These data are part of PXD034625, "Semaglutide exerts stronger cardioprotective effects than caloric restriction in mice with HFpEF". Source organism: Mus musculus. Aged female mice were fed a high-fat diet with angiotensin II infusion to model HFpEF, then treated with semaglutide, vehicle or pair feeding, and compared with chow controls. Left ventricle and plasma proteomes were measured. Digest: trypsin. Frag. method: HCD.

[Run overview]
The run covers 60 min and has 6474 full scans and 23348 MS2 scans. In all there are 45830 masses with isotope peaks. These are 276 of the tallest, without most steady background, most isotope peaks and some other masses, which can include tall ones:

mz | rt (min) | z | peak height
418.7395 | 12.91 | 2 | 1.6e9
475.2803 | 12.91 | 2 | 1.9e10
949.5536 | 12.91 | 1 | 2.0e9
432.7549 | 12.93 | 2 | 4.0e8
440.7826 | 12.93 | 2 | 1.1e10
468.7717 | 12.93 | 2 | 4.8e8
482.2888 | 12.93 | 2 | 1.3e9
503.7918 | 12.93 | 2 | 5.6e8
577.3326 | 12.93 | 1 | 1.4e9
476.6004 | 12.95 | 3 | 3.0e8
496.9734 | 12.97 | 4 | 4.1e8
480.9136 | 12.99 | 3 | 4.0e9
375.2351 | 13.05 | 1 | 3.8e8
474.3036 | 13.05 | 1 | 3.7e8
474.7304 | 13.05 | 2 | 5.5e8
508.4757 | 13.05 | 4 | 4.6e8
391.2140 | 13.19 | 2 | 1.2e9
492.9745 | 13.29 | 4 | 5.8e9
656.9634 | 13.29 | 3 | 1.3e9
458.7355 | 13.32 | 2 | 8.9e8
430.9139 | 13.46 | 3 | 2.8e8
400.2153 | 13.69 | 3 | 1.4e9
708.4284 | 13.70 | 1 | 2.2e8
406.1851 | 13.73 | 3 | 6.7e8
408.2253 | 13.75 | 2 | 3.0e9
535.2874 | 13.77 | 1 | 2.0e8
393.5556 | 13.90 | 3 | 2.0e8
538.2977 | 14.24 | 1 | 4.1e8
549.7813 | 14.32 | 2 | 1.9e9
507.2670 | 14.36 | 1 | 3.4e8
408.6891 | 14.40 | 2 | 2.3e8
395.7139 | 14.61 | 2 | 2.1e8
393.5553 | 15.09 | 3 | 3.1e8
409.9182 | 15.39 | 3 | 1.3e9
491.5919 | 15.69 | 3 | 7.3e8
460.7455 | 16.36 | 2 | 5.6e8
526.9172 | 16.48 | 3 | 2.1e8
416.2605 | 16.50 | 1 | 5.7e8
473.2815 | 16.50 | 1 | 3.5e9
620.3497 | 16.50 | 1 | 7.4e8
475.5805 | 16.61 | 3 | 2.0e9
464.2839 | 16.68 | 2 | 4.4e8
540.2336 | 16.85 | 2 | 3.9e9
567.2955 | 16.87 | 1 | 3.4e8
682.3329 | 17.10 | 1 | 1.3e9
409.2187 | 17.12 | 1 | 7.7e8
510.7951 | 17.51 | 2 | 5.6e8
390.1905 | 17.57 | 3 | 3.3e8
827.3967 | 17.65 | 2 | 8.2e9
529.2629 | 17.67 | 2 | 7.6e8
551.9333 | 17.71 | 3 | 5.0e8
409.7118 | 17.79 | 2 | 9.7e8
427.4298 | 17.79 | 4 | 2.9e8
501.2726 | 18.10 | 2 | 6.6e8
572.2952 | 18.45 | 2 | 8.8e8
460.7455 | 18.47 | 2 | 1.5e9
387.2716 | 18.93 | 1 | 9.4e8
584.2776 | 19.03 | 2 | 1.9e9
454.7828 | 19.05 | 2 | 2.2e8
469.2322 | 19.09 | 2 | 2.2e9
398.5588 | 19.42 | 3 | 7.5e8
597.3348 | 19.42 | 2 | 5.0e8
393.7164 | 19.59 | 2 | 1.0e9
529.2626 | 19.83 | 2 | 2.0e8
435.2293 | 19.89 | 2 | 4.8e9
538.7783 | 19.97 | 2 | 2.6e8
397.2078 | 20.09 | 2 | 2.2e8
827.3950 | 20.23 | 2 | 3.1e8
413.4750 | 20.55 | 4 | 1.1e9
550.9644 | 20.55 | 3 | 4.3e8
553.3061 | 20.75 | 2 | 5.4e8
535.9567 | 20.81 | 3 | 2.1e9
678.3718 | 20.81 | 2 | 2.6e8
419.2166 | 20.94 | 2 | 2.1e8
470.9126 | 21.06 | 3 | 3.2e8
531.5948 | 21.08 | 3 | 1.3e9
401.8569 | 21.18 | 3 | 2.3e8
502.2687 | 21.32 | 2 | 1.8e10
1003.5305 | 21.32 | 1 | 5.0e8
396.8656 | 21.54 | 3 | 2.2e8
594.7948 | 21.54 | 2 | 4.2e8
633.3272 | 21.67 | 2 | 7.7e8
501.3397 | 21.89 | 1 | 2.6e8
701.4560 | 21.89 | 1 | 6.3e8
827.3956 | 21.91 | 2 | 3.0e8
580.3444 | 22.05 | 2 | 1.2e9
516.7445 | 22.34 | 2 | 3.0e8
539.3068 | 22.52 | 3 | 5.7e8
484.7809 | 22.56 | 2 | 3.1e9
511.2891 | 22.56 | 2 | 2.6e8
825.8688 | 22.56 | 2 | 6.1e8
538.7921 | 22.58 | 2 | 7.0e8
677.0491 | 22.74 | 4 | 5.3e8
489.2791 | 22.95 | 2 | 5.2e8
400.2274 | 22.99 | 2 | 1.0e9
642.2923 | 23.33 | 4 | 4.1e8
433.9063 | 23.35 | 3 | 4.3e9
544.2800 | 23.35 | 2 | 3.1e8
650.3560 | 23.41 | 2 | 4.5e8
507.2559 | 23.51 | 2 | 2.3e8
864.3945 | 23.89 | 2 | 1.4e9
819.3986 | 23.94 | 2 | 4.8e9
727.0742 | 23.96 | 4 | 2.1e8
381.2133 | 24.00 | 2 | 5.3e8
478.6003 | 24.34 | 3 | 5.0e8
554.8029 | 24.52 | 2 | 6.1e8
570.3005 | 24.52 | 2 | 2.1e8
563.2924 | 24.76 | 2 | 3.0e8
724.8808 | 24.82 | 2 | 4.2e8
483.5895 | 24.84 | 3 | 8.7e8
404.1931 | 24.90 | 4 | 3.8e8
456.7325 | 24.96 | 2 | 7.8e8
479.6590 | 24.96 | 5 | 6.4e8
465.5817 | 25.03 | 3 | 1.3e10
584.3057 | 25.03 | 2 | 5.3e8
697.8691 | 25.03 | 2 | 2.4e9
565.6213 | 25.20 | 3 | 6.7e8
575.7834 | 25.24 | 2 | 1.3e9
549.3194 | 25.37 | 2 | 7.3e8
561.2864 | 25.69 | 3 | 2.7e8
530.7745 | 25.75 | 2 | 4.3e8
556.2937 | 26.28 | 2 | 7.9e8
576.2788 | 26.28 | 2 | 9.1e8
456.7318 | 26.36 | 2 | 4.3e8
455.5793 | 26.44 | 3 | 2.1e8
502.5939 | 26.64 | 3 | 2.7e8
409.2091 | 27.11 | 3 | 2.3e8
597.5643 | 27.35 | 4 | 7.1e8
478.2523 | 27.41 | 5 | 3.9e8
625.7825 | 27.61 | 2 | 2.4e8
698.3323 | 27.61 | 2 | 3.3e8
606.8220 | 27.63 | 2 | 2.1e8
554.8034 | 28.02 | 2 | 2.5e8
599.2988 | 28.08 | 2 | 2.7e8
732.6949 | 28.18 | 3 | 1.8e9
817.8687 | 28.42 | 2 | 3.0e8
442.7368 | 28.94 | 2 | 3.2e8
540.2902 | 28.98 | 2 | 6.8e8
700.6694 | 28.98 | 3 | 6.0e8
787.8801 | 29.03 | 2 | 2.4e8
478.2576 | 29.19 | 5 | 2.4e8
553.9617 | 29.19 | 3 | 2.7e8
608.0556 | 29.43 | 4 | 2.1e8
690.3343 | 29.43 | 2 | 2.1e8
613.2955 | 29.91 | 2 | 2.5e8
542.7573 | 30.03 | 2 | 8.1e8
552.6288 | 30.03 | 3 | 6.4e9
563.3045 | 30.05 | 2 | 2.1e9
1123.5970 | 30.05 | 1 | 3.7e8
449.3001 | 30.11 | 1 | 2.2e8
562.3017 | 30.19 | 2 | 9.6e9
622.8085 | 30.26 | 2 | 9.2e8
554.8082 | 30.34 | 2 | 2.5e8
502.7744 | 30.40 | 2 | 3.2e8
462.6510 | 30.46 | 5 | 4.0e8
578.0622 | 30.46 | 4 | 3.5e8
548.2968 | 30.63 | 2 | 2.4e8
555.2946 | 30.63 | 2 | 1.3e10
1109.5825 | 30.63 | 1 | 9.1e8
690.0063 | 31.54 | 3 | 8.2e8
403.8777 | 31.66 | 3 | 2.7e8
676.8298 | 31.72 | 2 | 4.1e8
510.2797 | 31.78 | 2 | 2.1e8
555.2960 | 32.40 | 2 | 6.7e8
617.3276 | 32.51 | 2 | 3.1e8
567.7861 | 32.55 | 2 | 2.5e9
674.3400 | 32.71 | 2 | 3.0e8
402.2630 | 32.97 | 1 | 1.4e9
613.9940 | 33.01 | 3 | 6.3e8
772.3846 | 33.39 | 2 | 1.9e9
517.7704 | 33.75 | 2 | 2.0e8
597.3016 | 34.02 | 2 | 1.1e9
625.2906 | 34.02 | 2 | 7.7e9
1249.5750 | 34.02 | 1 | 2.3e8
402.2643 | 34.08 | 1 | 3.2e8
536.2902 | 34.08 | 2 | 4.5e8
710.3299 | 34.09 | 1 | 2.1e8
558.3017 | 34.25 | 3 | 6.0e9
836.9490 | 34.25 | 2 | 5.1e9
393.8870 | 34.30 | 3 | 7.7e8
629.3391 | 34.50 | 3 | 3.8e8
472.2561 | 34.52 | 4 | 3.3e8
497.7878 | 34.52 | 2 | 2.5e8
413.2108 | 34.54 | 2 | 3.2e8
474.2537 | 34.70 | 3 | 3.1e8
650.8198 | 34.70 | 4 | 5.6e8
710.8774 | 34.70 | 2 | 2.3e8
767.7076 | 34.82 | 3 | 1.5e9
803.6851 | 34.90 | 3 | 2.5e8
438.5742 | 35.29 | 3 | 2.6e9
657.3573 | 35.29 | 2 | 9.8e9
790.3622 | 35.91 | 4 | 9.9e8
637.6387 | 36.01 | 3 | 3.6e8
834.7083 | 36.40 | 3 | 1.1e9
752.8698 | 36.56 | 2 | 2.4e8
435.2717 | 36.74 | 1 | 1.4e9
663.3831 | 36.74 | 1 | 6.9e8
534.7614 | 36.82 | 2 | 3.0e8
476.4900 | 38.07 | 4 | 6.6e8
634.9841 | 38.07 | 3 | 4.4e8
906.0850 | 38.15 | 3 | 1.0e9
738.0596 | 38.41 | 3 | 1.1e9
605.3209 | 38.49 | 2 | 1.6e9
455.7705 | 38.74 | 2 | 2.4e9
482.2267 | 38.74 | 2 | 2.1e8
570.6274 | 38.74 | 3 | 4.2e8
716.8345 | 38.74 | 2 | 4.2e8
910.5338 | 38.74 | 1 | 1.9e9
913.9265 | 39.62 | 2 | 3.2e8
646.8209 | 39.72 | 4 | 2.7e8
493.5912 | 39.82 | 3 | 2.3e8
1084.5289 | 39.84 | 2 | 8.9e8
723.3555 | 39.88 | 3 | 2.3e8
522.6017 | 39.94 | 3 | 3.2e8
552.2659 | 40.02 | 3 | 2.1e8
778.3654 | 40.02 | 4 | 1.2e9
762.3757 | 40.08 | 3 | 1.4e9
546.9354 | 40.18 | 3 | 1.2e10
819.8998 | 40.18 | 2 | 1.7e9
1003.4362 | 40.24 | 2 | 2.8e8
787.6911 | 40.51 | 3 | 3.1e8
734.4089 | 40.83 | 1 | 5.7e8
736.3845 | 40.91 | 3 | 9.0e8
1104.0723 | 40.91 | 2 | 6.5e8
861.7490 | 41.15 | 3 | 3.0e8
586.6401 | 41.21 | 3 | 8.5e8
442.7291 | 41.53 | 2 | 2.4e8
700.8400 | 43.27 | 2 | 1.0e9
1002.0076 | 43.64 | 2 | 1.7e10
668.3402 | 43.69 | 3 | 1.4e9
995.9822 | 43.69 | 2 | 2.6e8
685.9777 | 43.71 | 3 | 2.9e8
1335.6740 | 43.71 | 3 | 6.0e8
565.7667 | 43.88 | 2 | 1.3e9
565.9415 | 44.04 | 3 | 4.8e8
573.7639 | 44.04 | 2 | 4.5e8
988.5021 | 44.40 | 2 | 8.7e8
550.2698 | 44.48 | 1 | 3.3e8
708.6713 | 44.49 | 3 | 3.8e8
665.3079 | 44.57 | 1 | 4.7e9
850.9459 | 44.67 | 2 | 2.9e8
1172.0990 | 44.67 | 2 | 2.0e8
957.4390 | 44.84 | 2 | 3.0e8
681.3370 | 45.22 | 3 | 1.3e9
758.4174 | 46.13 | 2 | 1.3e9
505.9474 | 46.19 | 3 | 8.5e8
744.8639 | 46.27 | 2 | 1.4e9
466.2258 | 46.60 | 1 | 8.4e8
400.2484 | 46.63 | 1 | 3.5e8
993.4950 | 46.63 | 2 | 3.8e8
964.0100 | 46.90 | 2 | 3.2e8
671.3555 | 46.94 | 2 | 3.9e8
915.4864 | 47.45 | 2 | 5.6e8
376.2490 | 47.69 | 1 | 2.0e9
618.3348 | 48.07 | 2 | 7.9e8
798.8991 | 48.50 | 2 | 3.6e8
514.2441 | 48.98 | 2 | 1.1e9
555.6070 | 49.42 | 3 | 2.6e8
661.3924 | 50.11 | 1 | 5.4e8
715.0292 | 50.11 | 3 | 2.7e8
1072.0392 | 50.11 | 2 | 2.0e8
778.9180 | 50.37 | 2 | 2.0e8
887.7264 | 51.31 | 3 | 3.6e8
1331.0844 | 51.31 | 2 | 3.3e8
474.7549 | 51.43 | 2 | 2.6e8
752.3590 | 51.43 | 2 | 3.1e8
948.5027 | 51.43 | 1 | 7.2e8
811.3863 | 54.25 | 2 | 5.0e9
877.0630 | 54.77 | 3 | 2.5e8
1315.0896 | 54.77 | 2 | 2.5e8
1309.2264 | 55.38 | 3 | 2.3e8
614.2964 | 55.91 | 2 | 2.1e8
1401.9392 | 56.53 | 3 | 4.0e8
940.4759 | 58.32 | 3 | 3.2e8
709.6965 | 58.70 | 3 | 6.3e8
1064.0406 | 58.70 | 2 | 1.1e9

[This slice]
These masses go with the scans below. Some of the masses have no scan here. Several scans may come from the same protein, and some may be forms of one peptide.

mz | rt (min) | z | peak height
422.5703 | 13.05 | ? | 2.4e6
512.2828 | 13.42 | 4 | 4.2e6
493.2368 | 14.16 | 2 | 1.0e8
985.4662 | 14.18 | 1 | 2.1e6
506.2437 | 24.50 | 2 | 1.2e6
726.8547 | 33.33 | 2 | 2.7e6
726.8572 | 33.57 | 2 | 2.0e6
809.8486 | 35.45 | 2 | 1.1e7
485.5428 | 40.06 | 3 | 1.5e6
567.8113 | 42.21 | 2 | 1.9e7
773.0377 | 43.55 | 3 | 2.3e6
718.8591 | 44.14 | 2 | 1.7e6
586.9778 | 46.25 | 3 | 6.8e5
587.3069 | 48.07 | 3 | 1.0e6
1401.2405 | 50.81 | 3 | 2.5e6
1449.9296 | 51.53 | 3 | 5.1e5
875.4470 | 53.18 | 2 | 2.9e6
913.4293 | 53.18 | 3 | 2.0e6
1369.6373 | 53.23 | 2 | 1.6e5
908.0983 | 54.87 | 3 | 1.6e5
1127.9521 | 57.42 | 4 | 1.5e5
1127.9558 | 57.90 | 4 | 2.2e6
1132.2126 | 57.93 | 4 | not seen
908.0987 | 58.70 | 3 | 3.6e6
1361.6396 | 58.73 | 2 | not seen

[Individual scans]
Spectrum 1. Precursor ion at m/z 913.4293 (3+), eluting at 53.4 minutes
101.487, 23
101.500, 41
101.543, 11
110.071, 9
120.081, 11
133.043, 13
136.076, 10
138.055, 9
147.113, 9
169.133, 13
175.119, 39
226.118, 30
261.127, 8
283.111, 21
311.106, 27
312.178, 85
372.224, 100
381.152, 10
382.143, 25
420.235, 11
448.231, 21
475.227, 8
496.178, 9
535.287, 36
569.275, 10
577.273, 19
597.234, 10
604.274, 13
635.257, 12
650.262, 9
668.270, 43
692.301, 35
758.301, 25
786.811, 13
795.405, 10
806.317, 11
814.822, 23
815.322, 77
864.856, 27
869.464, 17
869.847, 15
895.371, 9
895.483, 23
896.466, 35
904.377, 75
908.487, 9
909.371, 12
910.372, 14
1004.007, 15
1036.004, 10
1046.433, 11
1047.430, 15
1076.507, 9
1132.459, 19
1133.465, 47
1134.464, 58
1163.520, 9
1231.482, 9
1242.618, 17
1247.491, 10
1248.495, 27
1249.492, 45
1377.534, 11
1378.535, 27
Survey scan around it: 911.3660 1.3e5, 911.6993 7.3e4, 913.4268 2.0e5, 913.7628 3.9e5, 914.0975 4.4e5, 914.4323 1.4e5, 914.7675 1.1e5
Peptide matches:
1. M[Oxidation]YASQAPPTLC[Carbamidomethyl]LM[Dioxidation]GNYLMIYPQK [20%]
2. M[Oxidation]YASQAPPTLC[Carbamidomethyl]LMGNYLM[Dioxidation]IYPQK [15%]
The fragments leave the site open.
Fragment annotation for the leading candidate: imm. C(cam) 133.043, imm. Y 136.076, y1 147.113, a2 283.111, b2 311.106, y3 372.224, b3 382.143, y4 535.287, int. PPTLC[Carbamidomethyl] 569.275, b5 597.234, b6-CH4SO 604.274, b6-H2O 650.262, b6 668.270, y17++ 1036.004, b10 1076.507

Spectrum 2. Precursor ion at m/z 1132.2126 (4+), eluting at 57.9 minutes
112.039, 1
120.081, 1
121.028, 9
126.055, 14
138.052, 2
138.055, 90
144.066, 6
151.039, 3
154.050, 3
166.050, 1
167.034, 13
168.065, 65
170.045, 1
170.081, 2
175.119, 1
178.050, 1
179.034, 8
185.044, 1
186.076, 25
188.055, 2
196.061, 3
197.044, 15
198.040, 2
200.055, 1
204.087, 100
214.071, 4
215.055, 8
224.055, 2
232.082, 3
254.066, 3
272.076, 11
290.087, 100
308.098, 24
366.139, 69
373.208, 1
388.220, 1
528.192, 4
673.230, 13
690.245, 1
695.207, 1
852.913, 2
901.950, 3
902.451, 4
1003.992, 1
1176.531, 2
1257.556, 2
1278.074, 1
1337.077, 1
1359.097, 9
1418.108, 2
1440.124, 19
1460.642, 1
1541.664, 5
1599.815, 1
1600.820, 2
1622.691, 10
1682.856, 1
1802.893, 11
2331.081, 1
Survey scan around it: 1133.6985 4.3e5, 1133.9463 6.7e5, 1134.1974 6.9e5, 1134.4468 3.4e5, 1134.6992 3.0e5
Peptide matches: unknown

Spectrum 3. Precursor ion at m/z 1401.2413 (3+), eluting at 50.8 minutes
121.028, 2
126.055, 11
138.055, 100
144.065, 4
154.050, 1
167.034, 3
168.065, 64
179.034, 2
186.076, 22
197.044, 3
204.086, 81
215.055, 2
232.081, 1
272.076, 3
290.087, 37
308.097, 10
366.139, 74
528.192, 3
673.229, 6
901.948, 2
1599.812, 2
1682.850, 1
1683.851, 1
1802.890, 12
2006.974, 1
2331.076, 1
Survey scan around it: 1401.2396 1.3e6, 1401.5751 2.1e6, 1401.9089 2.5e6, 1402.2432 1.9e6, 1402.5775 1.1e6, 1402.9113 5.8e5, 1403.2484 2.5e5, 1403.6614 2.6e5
Peptide matches: none found

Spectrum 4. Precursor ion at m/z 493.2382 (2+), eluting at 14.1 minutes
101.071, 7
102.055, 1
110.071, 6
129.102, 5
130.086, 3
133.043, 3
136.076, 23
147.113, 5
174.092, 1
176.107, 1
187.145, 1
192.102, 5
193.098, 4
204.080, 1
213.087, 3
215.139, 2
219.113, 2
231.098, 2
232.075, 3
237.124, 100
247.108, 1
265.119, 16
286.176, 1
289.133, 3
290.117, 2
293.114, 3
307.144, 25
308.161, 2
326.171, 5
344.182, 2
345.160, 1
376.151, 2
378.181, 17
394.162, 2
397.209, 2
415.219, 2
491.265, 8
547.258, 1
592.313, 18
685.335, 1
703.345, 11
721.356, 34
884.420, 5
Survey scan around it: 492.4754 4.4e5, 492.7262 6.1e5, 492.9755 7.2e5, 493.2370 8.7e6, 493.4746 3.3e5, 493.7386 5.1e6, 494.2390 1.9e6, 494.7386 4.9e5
Peptide matches:
1. TYETLAC[Carbamidomethyl]K [99%]
Fragment annotation: imm. E 102.055, y1-H2O 129.102, y1-NH3 130.086, imm. C(cam) 133.043, imm. Y 136.076, y1 147.113, int. TL-CO 187.145, int. AC[Carbamidomethyl]-CO 204.080, int. ET-H2O 213.087, int. TL 215.139, int. ET 231.098, int. AC[Carbamidomethyl] 232.075, a2 237.124, b2-H2O 247.108, b2 265.119, int. TLA 286.176, y2-H2O 289.133, y2-NH3 290.117, int. YE 293.114, y2 307.144, int. ETL-H2O 326.171, int. ETL 344.182, int. LAC[Carbamidomethyl] 345.160, b3-H2O 376.151, y3 378.181, b3 394.162, int. ETLA 415.219, y4 491.265, y5 592.313, y6-H2O 703.345, y6 721.356, y7 884.420

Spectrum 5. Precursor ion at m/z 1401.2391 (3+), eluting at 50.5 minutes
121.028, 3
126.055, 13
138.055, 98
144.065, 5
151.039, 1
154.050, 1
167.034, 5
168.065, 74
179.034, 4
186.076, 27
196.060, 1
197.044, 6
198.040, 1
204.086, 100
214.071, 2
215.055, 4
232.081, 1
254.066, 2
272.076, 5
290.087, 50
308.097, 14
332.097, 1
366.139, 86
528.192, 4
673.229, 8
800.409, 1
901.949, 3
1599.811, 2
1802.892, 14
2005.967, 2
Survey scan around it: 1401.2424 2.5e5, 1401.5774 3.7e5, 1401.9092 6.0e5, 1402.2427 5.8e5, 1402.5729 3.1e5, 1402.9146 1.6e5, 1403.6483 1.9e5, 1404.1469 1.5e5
Peptide matches: not identified

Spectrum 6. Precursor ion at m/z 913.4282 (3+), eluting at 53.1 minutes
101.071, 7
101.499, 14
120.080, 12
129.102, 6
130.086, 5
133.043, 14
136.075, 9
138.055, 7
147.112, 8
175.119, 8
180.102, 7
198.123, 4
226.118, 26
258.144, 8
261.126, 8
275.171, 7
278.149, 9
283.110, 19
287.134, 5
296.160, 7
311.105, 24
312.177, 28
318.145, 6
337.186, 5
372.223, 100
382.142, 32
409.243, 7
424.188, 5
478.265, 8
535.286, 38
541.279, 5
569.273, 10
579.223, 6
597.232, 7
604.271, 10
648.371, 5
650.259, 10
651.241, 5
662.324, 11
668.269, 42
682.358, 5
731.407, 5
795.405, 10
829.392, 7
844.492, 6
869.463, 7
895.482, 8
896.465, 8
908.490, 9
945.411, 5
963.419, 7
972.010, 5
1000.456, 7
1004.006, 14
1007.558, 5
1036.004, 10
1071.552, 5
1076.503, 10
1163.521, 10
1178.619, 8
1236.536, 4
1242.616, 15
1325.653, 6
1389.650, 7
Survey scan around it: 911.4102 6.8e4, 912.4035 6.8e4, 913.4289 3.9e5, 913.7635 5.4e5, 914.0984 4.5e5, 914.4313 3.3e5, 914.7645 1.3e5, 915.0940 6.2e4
Peptide matches:
1. M[Oxidation]YASQAPPTLC[Carbamidomethyl]LM[Dioxidation]GNYLMIYPQK [50%]
2. M[Oxidation]YASQAPPTLC[Carbamidomethyl]LMGNYLM[Dioxidation]IYPQK [35%]
The fragments leave the site open.
Fragment annotation for the leading candidate: imm. Q 101.071, y1-H2O 129.102, y1-NH3 130.086, imm. C(cam) 133.043, imm. Y 136.075, y1 147.112, int. PQ-CO 198.123, int. PQ 226.118, y2-NH3 258.144, y2 275.171, int. PPT-H2O 278.149, a2 283.110, int. ASQ 287.134, int. PPT 296.160, b2 311.105, b3-CH4SO 318.145, y3 372.223, b3 382.142, int. PPTL 409.243, y4 535.286, int. PPTLC[Carbamidomethyl] 569.273, b5-H2O 579.223, b5 597.232, b6-CH4SO 604.271, y5 648.371, b6-H2O 650.259, b6-NH3 651.241, b6 668.269, int. PPTLC[Carbamidomethyl]L 682.358, b9-H2O 945.411, b9 963.419, y17++ 1036.004, b10 1076.503, b11 1236.536, y11 1389.650

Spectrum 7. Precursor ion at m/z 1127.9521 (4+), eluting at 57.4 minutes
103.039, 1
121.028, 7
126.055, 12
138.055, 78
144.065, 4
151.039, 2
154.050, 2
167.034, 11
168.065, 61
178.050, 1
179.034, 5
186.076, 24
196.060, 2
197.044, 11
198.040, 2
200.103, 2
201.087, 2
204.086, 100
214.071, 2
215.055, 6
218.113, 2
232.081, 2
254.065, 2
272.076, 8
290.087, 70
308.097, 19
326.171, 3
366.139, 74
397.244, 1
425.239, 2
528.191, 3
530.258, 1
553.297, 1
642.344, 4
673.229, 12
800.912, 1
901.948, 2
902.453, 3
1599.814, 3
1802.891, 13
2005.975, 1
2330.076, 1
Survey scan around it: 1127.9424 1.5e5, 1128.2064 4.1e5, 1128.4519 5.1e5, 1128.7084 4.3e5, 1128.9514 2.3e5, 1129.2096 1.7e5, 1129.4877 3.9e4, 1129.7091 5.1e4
Peptide matches: none found

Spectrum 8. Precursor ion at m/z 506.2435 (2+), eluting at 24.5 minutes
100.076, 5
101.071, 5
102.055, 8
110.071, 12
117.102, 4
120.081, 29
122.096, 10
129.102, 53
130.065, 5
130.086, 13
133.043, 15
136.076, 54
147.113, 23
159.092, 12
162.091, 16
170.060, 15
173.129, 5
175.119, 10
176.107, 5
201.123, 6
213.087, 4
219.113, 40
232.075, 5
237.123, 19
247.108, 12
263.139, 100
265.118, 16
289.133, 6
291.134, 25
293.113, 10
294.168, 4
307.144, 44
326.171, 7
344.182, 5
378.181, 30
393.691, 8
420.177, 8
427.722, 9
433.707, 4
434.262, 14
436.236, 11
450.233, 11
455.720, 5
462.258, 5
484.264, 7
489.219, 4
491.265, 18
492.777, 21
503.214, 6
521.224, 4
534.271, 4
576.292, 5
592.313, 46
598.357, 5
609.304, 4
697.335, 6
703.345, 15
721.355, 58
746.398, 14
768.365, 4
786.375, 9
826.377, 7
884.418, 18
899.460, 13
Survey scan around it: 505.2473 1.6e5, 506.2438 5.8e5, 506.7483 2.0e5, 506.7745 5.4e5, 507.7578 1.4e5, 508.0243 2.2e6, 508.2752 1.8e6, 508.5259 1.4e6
Compared with scan 4, the neutral mass is about 26.01 Da heavier. Shared peaks include scan 4's y1, y2, y3, y4, y5, y6 and y7. Shifted by that mass: scan 4's b2 to 291.134, b3 to 420.177.
Peptide matches:
1. [Delta:H(2)C(2)]-TYETLAC[Carbamidomethyl]K [85%]
Fragment annotation: a1 100.076, imm. E 102.055, y1-H2O 129.102, y1-NH3 130.086, imm. C(cam) 133.043, imm. Y 136.076, y1 147.113, int. AC[Carbamidomethyl] 232.075, a2 263.139, int. YE-CO 265.118, y2-H2O 289.133, b2 291.134, int. YE 293.113, y2 307.144, int. ETL-H2O 326.171, int. ETL 344.182, y3 378.181, b3 420.177, y7-H2O++ 433.707, y4 491.265, b4-H2O 503.214, b4 521.224, y5 592.313, y6-H2O 703.345, y6 721.355, y7 884.418

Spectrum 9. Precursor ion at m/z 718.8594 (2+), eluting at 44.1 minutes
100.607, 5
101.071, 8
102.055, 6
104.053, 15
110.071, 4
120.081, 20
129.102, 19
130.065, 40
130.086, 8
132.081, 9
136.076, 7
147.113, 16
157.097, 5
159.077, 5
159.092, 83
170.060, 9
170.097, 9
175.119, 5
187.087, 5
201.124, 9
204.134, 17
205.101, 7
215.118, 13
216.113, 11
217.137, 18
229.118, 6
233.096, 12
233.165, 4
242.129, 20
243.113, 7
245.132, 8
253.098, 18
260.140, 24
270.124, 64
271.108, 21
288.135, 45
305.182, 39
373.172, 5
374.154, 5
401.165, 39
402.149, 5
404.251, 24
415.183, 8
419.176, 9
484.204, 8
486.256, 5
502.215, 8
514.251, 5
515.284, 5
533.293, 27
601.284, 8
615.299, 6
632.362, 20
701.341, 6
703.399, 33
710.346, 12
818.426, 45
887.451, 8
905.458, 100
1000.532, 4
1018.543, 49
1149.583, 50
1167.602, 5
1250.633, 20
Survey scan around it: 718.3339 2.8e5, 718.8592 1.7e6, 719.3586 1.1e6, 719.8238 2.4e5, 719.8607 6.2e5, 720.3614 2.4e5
Peptide matches:
1. WTMLSN[Deamidated]AVEVTGK [99%]
Fragment annotation: imm. E 102.055, imm. M 104.053, y1-H2O 129.102, y1-NH3 130.086, y1 147.113, int. TG 159.077, imm. W 159.092, int. LS 201.124, y2 204.134, int. TM-CO 205.101, int. ML-CO 217.137, int. VE 229.118, int. TM 233.096, int. ML 245.132, a2 260.140, b2-H2O 270.124, b2 288.135, y3 305.182, int. SN[Deamidated]AV 373.172, b3-H2O 401.165, y4 404.251, int. N[Deamidated]AVE 415.183, b3 419.176, b4-H2O 514.251, y5-H2O 515.284, y5 533.293, b5-H2O 601.284, y6 632.362, y7 703.399, precursor-NH3++ 710.346, y8 818.426, y9-H2O 887.451, y9 905.458, y10-H2O 1000.532, y10 1018.543, y11 1149.583, y12 1250.633

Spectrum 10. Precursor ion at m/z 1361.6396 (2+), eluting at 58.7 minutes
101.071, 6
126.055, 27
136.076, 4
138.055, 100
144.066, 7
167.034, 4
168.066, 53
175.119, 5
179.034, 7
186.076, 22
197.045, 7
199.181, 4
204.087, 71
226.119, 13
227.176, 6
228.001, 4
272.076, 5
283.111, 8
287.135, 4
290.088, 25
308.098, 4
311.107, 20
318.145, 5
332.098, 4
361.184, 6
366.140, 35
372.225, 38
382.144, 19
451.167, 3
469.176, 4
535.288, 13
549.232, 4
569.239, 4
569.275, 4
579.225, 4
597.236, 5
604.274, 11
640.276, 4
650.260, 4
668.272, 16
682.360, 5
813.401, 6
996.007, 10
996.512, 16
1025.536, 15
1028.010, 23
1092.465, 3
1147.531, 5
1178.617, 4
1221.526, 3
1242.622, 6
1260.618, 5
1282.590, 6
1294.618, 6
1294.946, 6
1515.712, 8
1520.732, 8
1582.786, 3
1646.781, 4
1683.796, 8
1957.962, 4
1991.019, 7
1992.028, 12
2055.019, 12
Peptide matches:
1. M[Oxidation]YASQAPPTLC[Carbamidomethyl]LMGNYLM[Oxidation]IYPQK [90%]
Fragment annotation: imm. Q 101.071, imm. Y 136.076, a2 283.111, int. ASQ 287.135, b2 311.107, b3-CH4SO 318.145, y3 372.225, b3 382.144, b4-H2O 451.167, b4 469.176, y4 535.288, a5 569.239, int. PPTLC[Carbamidomethyl] 569.275, b5-H2O 579.225, b5 597.236, b6-CH4SO 604.274, a6 640.276, b6-H2O 650.260, b6 668.272, int. PPTLC[Carbamidomethyl]L 682.360, y17-CH4SO++ 996.007, y17-CH4SO++ isotope 996.512, y17++ 1028.010, y10-CH4SO 1178.617, y10 1242.622, y13-CH4SO 1582.786, y13 1646.781, y16 1957.962, y17-CH4SO 1991.019, y17-CH4SO isotope 1992.028, y17 2055.019

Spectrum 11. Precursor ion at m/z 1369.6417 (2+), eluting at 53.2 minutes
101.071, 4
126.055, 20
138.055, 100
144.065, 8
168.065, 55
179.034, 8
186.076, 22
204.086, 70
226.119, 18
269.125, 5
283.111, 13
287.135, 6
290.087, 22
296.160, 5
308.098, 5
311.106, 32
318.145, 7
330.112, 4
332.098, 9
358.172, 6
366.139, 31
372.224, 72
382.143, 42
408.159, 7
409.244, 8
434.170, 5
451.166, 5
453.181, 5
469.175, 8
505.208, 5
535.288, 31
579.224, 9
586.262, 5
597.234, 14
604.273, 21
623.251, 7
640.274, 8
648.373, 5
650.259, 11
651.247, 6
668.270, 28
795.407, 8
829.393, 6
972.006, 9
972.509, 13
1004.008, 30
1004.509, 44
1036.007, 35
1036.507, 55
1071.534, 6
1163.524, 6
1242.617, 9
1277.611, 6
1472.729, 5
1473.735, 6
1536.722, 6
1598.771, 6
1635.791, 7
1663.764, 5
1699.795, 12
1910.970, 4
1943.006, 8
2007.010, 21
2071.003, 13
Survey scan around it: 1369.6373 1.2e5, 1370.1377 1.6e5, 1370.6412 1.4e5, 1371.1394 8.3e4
Peptide matches:
1. M[Oxidation]YASQAPPTLC[Carbamidomethyl]LMGNYLM[Dioxidation]IYPQK [20%]
2. M[Oxidation]YASQAPPTLC[Carbamidomethyl]LM[Dioxidation]GNYLMIYPQK [20%]
The fragments leave the site open.
Fragment annotation for the leading candidate: imm. Q 101.071, int. ASQ-H2O 269.125, a2 283.111, int. ASQ 287.135, int. PPT 296.160, b2 311.106, b3-CH4SO 318.145, int. ASQA 358.172, y3 372.224, b3 382.143, int. PPTL 409.244, b4-H2O 451.166, b4 469.175, y4 535.288, b5-H2O 579.224, b5 597.234, b6-CH4SO 604.273, a6 640.274, y5 648.373, b6-H2O 650.259, b6-NH3 651.247, b6 668.270, y17++ 1036.007, y17++ isotope 1036.507, y18++ 1071.534, y17 2071.003

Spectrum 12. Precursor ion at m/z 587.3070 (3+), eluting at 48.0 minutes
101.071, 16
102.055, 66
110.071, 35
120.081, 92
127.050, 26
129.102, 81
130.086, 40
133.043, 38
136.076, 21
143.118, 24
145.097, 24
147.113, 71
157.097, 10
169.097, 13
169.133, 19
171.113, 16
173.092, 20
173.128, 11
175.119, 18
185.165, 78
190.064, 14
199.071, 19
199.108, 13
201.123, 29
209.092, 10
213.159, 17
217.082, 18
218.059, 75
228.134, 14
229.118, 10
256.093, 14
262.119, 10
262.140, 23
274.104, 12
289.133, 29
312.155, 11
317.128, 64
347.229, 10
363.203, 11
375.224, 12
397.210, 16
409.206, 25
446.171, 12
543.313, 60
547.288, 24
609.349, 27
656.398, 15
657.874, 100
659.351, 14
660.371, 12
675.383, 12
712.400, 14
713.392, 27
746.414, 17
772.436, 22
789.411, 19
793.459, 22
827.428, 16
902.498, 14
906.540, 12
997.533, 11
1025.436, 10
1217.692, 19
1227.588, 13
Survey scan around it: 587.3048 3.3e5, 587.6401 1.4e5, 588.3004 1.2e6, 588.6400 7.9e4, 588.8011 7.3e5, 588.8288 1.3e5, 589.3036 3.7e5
Peptide matches:
1. C[Carbamidomethyl]GVEPPVDIHLPALN[Deamidated]K [99%]
Fragment annotation: imm. E 102.055, imm. H 110.071, y1-H2O 129.102, y1-NH3 130.086, a1 133.043, y1 147.113, int. GV 157.097, int. PA 169.097, a2 190.064, int. VE-CO 201.123, b2 218.059, int. VE 229.118, y2 262.140, a3 289.133, int. PVD 312.155, b3 317.128, y3 375.224, int. PALN[Deamidated] 397.210, int. PPVD 409.206, b4 446.171, y5 543.313, y11++ 609.349, y6 656.398, y12++ 657.874, int. PPVDIH 659.351, int. PVDIHL 675.383, y13-H2O++ 713.392, y7 793.459, y8 906.540, y11 1217.692

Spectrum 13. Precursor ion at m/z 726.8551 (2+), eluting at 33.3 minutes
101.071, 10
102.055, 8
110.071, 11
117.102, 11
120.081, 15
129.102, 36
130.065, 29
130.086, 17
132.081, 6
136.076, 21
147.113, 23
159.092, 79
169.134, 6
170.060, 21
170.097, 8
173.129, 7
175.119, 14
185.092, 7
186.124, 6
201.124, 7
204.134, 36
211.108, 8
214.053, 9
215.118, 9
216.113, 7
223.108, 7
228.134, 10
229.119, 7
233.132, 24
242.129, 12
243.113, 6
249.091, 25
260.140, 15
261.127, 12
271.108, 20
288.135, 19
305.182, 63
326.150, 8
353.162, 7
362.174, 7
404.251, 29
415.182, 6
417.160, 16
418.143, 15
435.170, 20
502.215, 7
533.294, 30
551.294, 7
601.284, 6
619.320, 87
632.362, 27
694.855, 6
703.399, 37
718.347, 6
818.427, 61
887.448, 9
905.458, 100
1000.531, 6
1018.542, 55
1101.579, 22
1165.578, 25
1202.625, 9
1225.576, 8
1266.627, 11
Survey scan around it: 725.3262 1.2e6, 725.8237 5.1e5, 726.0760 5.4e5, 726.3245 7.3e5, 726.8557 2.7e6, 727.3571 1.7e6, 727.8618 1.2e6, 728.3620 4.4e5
Relative to scan 9, the neutral mass is about 15.99 Da heavier. Recurring here: scan 9's y3, y4, y5, y6, y7, y8, y9 and y10. Shifted by that mass: scan 9's b3 to 435.170, y11 to 1165.578, y12 to 1266.627.
Peptide matches:
1. WTM[Oxidation]LSN[Deamidated]AVEVTGK [99%]
Fragment annotation: imm. E 102.055, y1-H2O 129.102, y1-NH3 130.086, y1 147.113, imm. W 159.092, int. LS-CO 173.129, y2-H2O 186.124, int. LS 201.124, y2 204.134, int. VE-H2O 211.108, int. VE 229.119, int. M[Oxidation]L-CO 233.132, int. TM[Oxidation] 249.091, a2 260.140, int. M[Oxidation]L 261.127, b2 288.135, y3 305.182, int. TM[Oxidation]L 362.174, y4 404.251, int. N[Deamidated]AVE 415.182, b3-H2O 417.160, b3 435.170, y5 533.294, y6 632.362, precursor-CH4SO++ 694.855, y7 703.399, precursor-NH3++ 718.347, y8 818.427, y9-H2O 887.448, y9 905.458, y10-H2O 1000.531, y10 1018.542, y11-CH4SO 1101.579, y11 1165.578, y12-CH4SO 1202.625, y12 1266.627

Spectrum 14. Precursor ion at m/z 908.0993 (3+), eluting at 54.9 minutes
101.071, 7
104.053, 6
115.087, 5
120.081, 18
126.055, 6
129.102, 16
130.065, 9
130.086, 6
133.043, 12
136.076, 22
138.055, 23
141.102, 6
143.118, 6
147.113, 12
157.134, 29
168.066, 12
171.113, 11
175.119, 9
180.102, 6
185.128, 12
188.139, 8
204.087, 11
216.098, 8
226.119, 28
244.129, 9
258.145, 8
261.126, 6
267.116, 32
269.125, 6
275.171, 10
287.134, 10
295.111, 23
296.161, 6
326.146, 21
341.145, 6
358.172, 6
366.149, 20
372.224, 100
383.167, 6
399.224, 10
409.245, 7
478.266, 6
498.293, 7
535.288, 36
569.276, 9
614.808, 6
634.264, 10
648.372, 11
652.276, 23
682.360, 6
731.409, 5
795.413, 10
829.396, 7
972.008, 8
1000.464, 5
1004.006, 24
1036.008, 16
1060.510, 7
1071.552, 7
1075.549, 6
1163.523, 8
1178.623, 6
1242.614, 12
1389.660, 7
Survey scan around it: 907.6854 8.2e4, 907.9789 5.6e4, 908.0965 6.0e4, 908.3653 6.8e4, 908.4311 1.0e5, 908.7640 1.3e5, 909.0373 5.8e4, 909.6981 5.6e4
Same neutral mass as scan 10, in a different charge state, but 4 min earlier. A modification may sit on another residue here, which would move the fragments between the two sites. The peaks in common include scan 10's y3, y4 and y10.
Peptide matches:
1. MYASQAPPTLC[Carbamidomethyl]LM[Oxidation]GNYLM[Oxidation]IYPQK [99%]
Fragment annotation: imm. Q 101.071, imm. M 104.053, y1-H2O 129.102, y1-NH3 130.086, imm. C(cam) 133.043, imm. Y 136.076, y1 147.113, int. SQ 216.098, int. PQ 226.119, y2-NH3 258.145, int. LM[Oxidation] 261.126, a2 267.116, int. ASQ-H2O 269.125, y2 275.171, int. ASQ 287.134, b2 295.111, int. PPT 296.161, int. ASQA 358.172, b3 366.149, y3 372.224, int. PPTL 409.245, y4 535.288, int. PPTLC[Carbamidomethyl] 569.276, b6-H2O 634.264, y5 648.372, b6 652.276, int. PPTLC[Carbamidomethyl]L 682.360, y6-CH4SO 731.409, y6 795.413, y17-CH4SO++ 1004.006, y17++ 1036.008, b10 1060.510, y8 1071.552, y10-CH4SO 1178.623, y10 1242.614, y11 1389.660

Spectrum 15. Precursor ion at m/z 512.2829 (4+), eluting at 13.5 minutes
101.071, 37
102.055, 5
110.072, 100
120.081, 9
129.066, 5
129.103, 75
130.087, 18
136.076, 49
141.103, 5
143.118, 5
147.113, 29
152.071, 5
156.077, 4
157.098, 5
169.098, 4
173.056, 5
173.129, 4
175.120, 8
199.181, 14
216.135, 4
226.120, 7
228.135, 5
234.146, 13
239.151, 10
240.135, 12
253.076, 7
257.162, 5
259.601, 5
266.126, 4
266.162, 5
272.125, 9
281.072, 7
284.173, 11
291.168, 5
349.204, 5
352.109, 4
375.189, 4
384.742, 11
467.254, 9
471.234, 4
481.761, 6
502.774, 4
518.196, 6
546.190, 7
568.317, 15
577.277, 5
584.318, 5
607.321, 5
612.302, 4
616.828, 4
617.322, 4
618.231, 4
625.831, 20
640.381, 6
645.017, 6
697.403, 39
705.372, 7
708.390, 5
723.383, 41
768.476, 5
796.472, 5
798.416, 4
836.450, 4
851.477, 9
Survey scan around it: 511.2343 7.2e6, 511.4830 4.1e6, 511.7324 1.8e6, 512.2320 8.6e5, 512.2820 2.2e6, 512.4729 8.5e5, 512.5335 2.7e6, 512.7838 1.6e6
Peptide matches:
1. LLRQEGVDGVQKPDVQHK [99%]
Fragment annotation: imm. Q 101.071, imm. E 102.055, imm. H 110.072, y1-H2O 129.103, y1-NH3 130.087, y1 147.113, int. GV 157.098, int. DG 173.056, a2 199.181, int. VQ 228.135, int. QK 257.162, int. QH 266.126, y2-H2O 266.162, int. GVD 272.125, y2 284.173, b6++ 349.204, int. RQEG 471.234, y8-NH3++ 481.761, y10++ 568.317, int. PDVQH 577.277, y16+++ 607.321, y11-H2O++ 616.828, y11-NH3++ 617.322, y11++ 625.831, b5 640.381, y17+++ 645.017, b6 697.403, y6-H2O 705.372, y6 723.383, a7 768.476, b7 796.472, y7 851.477

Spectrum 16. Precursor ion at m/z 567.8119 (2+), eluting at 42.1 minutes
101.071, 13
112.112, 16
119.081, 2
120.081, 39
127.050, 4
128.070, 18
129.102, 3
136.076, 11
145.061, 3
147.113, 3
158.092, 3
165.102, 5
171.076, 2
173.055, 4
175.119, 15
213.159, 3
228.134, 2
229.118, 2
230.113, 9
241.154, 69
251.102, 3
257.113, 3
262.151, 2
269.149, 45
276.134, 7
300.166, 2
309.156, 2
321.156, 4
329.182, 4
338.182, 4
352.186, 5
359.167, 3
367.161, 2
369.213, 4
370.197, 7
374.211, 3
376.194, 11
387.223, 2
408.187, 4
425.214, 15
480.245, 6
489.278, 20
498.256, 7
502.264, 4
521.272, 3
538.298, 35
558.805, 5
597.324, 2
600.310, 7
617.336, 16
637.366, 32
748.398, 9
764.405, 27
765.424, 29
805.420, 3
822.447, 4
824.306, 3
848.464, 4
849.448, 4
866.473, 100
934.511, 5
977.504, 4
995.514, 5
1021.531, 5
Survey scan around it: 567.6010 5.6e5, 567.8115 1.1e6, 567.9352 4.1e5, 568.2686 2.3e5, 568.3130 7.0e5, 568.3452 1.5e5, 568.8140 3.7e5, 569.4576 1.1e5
Peptide matches:
1. [Delta:H(2)C(2)]-LETQVLSYR [80%]
Fragment annotation: imm. Q 101.071, a1 112.112, imm. Y 136.076, y1-NH3 158.092, y1 175.119, int. VL 213.159, int. QV 228.134, int. TQ 230.113, a2 241.154, int. SY 251.102, b2 269.149, y2-NH3 321.156, int. TQV 329.182, y2 338.182, b3-H2O 352.186, b3 370.197, y6-H2O++ 374.211, y3-NH3 408.187, y3 425.214, b4-H2O 480.245, b4 498.256, y4-NH3 521.272, y4 538.298, precursor-H2O++ 558.805, b5 597.324, y5 637.366, y6-NH3 748.398, y6 765.424, y7-H2O 848.464, y7-NH3 849.448, y7 866.473, y8-H2O 977.504, y8 995.514

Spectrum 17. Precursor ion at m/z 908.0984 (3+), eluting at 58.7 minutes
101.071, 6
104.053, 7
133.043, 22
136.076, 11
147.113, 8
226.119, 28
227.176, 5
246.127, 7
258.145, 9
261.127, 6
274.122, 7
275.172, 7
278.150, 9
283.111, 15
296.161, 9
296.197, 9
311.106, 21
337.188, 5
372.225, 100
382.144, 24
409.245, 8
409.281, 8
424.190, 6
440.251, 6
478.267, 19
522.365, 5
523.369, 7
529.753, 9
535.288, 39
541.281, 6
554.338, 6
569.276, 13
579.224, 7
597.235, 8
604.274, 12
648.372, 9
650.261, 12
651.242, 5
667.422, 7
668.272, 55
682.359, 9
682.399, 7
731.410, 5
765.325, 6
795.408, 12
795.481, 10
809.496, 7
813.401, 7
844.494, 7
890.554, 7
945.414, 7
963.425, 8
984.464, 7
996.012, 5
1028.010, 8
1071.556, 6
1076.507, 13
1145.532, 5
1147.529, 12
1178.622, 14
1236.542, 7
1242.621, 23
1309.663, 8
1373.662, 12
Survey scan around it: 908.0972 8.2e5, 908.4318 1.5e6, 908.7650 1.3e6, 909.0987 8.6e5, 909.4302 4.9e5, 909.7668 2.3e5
The same precursor as scan 14, but 4 min later. A modification may sit on another residue here, which would move the fragments between the two sites. Recurring here: that scan's y1, y2, y3, y4, y5, y6, y8 and y10.
Peptide matches:
1. M[Oxidation]YASQAPPTLC[Carbamidomethyl]LMGNYLM[Oxidation]IYPQK [99%]
Fragment annotation: imm. Q 101.071, imm. M 104.053, imm. C(cam) 133.043, imm. Y 136.076, y1 147.113, int. PQ 226.119, int. LC[Carbamidomethyl]-CO 246.127, y2-NH3 258.145, int. LM[Oxidation] 261.127, int. LC[Carbamidomethyl] 274.122, y2 275.172, int. PPT-H2O 278.150, a2 283.111, int. PPT 296.161, b2 311.106, y3 372.225, b3 382.144, int. PPTL 409.245, int. YLM[Oxidation] 424.190, y4 535.288, int. PPTLC[Carbamidomethyl] 569.276, b5-H2O 579.224, b5 597.235, b6-CH4SO 604.274, y5 648.372, b6-H2O 650.261, b6-NH3 651.242, b6 668.272, int. PPTLC[Carbamidomethyl]L 682.359, y6-CH4SO 731.410, b7 765.325, y6 795.408, y7-CH4SO 844.494, b9-H2O 945.414, b9 963.425, y17-CH4SO++ 996.012, y17++ 1028.010, y8 1071.556, b10 1076.507, y10-CH4SO 1178.622, b11 1236.542, y10 1242.621, y11-CH4SO 1309.663, y11 1373.662

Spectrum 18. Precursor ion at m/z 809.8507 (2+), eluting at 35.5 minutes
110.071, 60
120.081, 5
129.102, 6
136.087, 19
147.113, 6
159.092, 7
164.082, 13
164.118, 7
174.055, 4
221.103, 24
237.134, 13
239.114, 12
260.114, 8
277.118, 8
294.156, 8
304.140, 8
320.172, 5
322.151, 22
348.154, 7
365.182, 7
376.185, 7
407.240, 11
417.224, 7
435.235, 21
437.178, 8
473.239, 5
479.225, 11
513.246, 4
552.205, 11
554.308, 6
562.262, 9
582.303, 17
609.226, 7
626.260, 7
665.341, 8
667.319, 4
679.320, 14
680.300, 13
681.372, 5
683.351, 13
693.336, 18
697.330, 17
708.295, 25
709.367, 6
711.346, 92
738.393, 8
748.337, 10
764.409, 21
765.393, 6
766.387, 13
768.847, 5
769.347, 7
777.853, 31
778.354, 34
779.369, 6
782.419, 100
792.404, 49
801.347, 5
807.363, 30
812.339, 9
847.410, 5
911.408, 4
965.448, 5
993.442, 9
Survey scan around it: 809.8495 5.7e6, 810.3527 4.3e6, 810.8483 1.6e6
Peptide matches: no reliable match

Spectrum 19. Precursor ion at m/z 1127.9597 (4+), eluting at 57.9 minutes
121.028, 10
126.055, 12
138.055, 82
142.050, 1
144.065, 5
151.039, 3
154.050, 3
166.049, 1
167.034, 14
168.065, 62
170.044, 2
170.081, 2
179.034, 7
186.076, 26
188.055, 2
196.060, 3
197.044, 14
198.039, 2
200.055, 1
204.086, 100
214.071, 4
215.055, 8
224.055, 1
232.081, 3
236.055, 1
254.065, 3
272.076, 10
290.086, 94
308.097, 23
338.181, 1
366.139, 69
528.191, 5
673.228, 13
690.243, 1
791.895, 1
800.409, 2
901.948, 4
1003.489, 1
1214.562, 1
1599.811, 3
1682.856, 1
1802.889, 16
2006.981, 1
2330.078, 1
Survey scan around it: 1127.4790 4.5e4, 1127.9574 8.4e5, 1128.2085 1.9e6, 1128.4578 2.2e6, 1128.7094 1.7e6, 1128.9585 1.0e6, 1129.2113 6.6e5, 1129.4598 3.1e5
Peptide matches: no peptide assigned

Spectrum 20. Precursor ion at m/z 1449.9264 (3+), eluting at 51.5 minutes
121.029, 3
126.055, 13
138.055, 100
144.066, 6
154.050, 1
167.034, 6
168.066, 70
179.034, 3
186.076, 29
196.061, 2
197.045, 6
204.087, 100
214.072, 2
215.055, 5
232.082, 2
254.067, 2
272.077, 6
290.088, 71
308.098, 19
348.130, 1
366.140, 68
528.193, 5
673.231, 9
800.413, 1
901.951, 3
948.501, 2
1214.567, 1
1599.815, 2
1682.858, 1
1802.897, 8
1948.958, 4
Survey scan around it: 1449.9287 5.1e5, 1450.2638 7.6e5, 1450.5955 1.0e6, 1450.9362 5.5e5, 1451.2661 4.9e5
Peptide matches: not identified

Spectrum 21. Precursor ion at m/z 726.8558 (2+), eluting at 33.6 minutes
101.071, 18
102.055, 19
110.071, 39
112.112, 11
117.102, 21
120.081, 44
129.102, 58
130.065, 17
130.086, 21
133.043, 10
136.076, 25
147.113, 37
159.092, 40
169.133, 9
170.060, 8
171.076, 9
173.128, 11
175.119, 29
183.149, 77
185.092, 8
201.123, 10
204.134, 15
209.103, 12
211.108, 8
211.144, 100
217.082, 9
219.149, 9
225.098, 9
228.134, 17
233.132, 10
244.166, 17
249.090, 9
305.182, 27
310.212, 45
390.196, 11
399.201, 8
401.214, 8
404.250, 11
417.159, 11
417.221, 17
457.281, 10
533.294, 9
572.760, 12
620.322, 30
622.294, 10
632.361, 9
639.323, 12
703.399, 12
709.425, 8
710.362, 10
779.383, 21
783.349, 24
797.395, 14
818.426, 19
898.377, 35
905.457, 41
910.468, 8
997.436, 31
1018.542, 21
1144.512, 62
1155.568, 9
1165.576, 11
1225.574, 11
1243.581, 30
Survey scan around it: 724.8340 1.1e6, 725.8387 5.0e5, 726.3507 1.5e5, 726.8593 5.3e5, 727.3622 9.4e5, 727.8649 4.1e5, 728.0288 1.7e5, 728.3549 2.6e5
Same precursor as scan 13 and at about the same time. Recurring here: that scan's y4, y5, y6, y7, y8, y9, y10 and y11.
Peptide matches:
1. WTM[Oxidation]LSN[Deamidated]AVEVTGK [99%]
Fragment annotation: imm. E 102.055, y1-H2O 129.102, y1-NH3 130.086, y1 147.113, imm. W 159.092, y2 204.134, y3 305.182, y4 404.250, b3-H2O 417.159, y5 533.294, y6 632.361, y7 703.399, y8 818.426, y9 905.457, y10 1018.542, y11 1165.576

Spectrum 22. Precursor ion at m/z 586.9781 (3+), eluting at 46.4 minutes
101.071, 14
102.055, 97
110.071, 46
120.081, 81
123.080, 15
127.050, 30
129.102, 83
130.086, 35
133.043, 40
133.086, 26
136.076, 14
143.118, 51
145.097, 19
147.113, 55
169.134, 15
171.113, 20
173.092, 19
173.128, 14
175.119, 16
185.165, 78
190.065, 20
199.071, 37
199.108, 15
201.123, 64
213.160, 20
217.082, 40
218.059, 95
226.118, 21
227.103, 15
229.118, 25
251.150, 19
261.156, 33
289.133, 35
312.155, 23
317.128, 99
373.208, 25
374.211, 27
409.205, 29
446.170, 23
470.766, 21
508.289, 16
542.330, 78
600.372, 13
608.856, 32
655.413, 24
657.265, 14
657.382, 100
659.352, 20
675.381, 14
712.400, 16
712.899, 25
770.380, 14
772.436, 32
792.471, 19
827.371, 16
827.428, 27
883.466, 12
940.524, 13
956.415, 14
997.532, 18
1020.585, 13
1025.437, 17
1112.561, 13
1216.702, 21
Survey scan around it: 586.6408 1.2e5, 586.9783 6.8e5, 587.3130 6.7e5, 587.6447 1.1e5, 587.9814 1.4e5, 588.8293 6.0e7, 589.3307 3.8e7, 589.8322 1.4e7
Compared with scan 12, this peptide measures about 0.99 Da lighter. Shared peaks include scan 12's b2, b3, b4 and y1. Moved by the same mass: that scan's y2 to 261.156, y5 to 542.330, y6 to 655.413, y7 to 792.471, y11 to 1216.702.
Peptide matches:
1. C[Carbamidomethyl]GVEPPVDIHLPALNK [99%]
Fragment annotation: imm. E 102.055, imm. H 110.071, y1-H2O 129.102, y1-NH3 130.086, a1 133.043, y1 147.113, a2 190.065, b2 218.059, y2 261.156, a3 289.133, int. PVD 312.155, b3 317.128, int. PPVD 409.205, b4 446.170, y5 542.330, y11++ 608.856, y6 655.413, y12++ 657.382, int. PPVDIH 659.352, int. PVDIHL 675.381, y13-H2O++ 712.899, y7 792.471, y9 1020.585, y11 1216.702

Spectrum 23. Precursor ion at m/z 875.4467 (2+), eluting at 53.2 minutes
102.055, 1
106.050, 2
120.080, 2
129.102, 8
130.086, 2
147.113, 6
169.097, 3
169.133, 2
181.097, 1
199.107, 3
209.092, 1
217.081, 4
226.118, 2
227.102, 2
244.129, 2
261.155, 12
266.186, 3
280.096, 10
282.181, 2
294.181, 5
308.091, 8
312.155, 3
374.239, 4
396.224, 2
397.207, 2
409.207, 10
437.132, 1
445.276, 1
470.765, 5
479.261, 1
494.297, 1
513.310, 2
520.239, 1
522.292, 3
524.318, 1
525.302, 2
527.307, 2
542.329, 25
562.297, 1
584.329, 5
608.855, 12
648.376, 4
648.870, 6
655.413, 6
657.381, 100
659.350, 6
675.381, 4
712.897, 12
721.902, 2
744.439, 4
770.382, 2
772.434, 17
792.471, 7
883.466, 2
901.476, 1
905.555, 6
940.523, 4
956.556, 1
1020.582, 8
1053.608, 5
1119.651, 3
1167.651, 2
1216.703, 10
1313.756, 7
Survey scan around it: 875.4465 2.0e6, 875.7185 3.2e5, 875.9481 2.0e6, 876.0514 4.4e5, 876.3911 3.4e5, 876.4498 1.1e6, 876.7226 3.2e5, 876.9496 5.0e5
Compared with scan 22, this peptide measures about 9.03 Da lighter. Shared peaks include scan 22's y2, y5, y6, y7, y9, y11, y11++ and y12++. Shifted by that mass: that scan's b3 to 308.091, b4 to 437.132.
Peptide matches:
1. C[Trioxidation]GVEPPVDIHLPALNK [85%]
Fragment annotation: imm. E 102.055, y1-H2O 129.102, y1-NH3 130.086, y1 147.113, int. PA 169.097, int. EP-CO 199.107, int. EP-H2O 209.092, int. EP 227.102, y2-NH3 244.129, y2 261.155, a3 280.096, int. LPA 282.181, int. PPV 294.181, b3 308.091, int. PVD 312.155, y3 374.239, int. PALN 396.224, int. PPVD 409.207, b4 437.132, y4 445.276, int. DIHL 479.261, int. PPVDI 522.292, y5-NH3 525.302, y5 542.329, int. PVDIH 562.297, y11++ 608.855, y12-H2O++ 648.376, y12-NH3++ 648.870, y6 655.413, y12++ 657.381, int. PPVDIH 659.350, int. PVDIHL 675.381, y13-H2O++ 712.897, y13++ 721.902, y7 792.471, y8 905.555, y9 1020.582, y10 1119.651, y11 1216.703, y12 1313.756

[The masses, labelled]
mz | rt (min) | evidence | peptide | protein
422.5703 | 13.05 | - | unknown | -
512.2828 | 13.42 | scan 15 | LLRQEGVDGVQKPDVQHK | A1bg
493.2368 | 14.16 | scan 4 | TYETLAC[Carbamidomethyl]K | A1bg
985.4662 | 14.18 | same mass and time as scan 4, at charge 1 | TYETLAC[Carbamidomethyl]K | A1bg
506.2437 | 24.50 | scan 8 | [Delta:H(2)C(2)]-TYETLAC[Carbamidomethyl]K | A1bg
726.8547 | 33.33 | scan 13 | WTM[Oxidation]LSN[Deamidated]AVEVTGK | A1bg
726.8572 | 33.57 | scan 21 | WTM[Oxidation]LSN[Deamidated]AVEVTGK | A1bg
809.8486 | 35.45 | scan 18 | unknown | -
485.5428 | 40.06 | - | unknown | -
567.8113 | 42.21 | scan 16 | [Delta:H(2)C(2)]-LETQVLSYR (uncertain) | A1bg, if the peptide is right
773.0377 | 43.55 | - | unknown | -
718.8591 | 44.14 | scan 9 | WTMLSN[Deamidated]AVEVTGK | A1bg
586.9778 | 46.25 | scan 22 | C[Carbamidomethyl]GVEPPVDIHLPALNK | A1bg
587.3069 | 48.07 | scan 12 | C[Carbamidomethyl]GVEPPVDIHLPALN[Deamidated]K | A1bg
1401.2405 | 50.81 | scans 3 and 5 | unknown | -
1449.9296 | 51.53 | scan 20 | unknown | -
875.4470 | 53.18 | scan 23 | C[Trioxidation]GVEPPVDIHLPALNK | A1bg
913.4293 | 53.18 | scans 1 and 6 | M[Oxidation]YASQAPPTLC[Carbamidomethyl]LM[Dioxidation]GNYLMIYPQK (site uncertain) | A1bg
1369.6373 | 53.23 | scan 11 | M[Oxidation]YASQAPPTLC[Carbamidomethyl]LMGNYLM[Dioxidation]IYPQK (only a guess) | A1bg, if the peptide is right
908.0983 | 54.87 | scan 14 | MYASQAPPTLC[Carbamidomethyl]LM[Oxidation]GNYLM[Oxidation]IYPQK | A1bg
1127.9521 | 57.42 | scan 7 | unknown | -
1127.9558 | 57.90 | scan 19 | unknown | -
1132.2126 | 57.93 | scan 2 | unknown | -
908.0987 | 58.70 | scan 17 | M[Oxidation]YASQAPPTLC[Carbamidomethyl]LMGNYLM[Oxidation]IYPQK | A1bg
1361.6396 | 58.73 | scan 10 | M[Oxidation]YASQAPPTLC[Carbamidomethyl]LMGNYLM[Oxidation]IYPQK | A1bg

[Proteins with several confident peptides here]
- Scans 4, 6, 8, 9, 10, 12, 13, 14, 15, 17, 21, 22 and 23: 5 peptides of Alpha-1B-glycoprotein (A1bg, Q19LI2). These scans cover residues 98-126, 163-180 and 216-246 of its 512 residues. Scans 1, 11 and 16 may belong here too.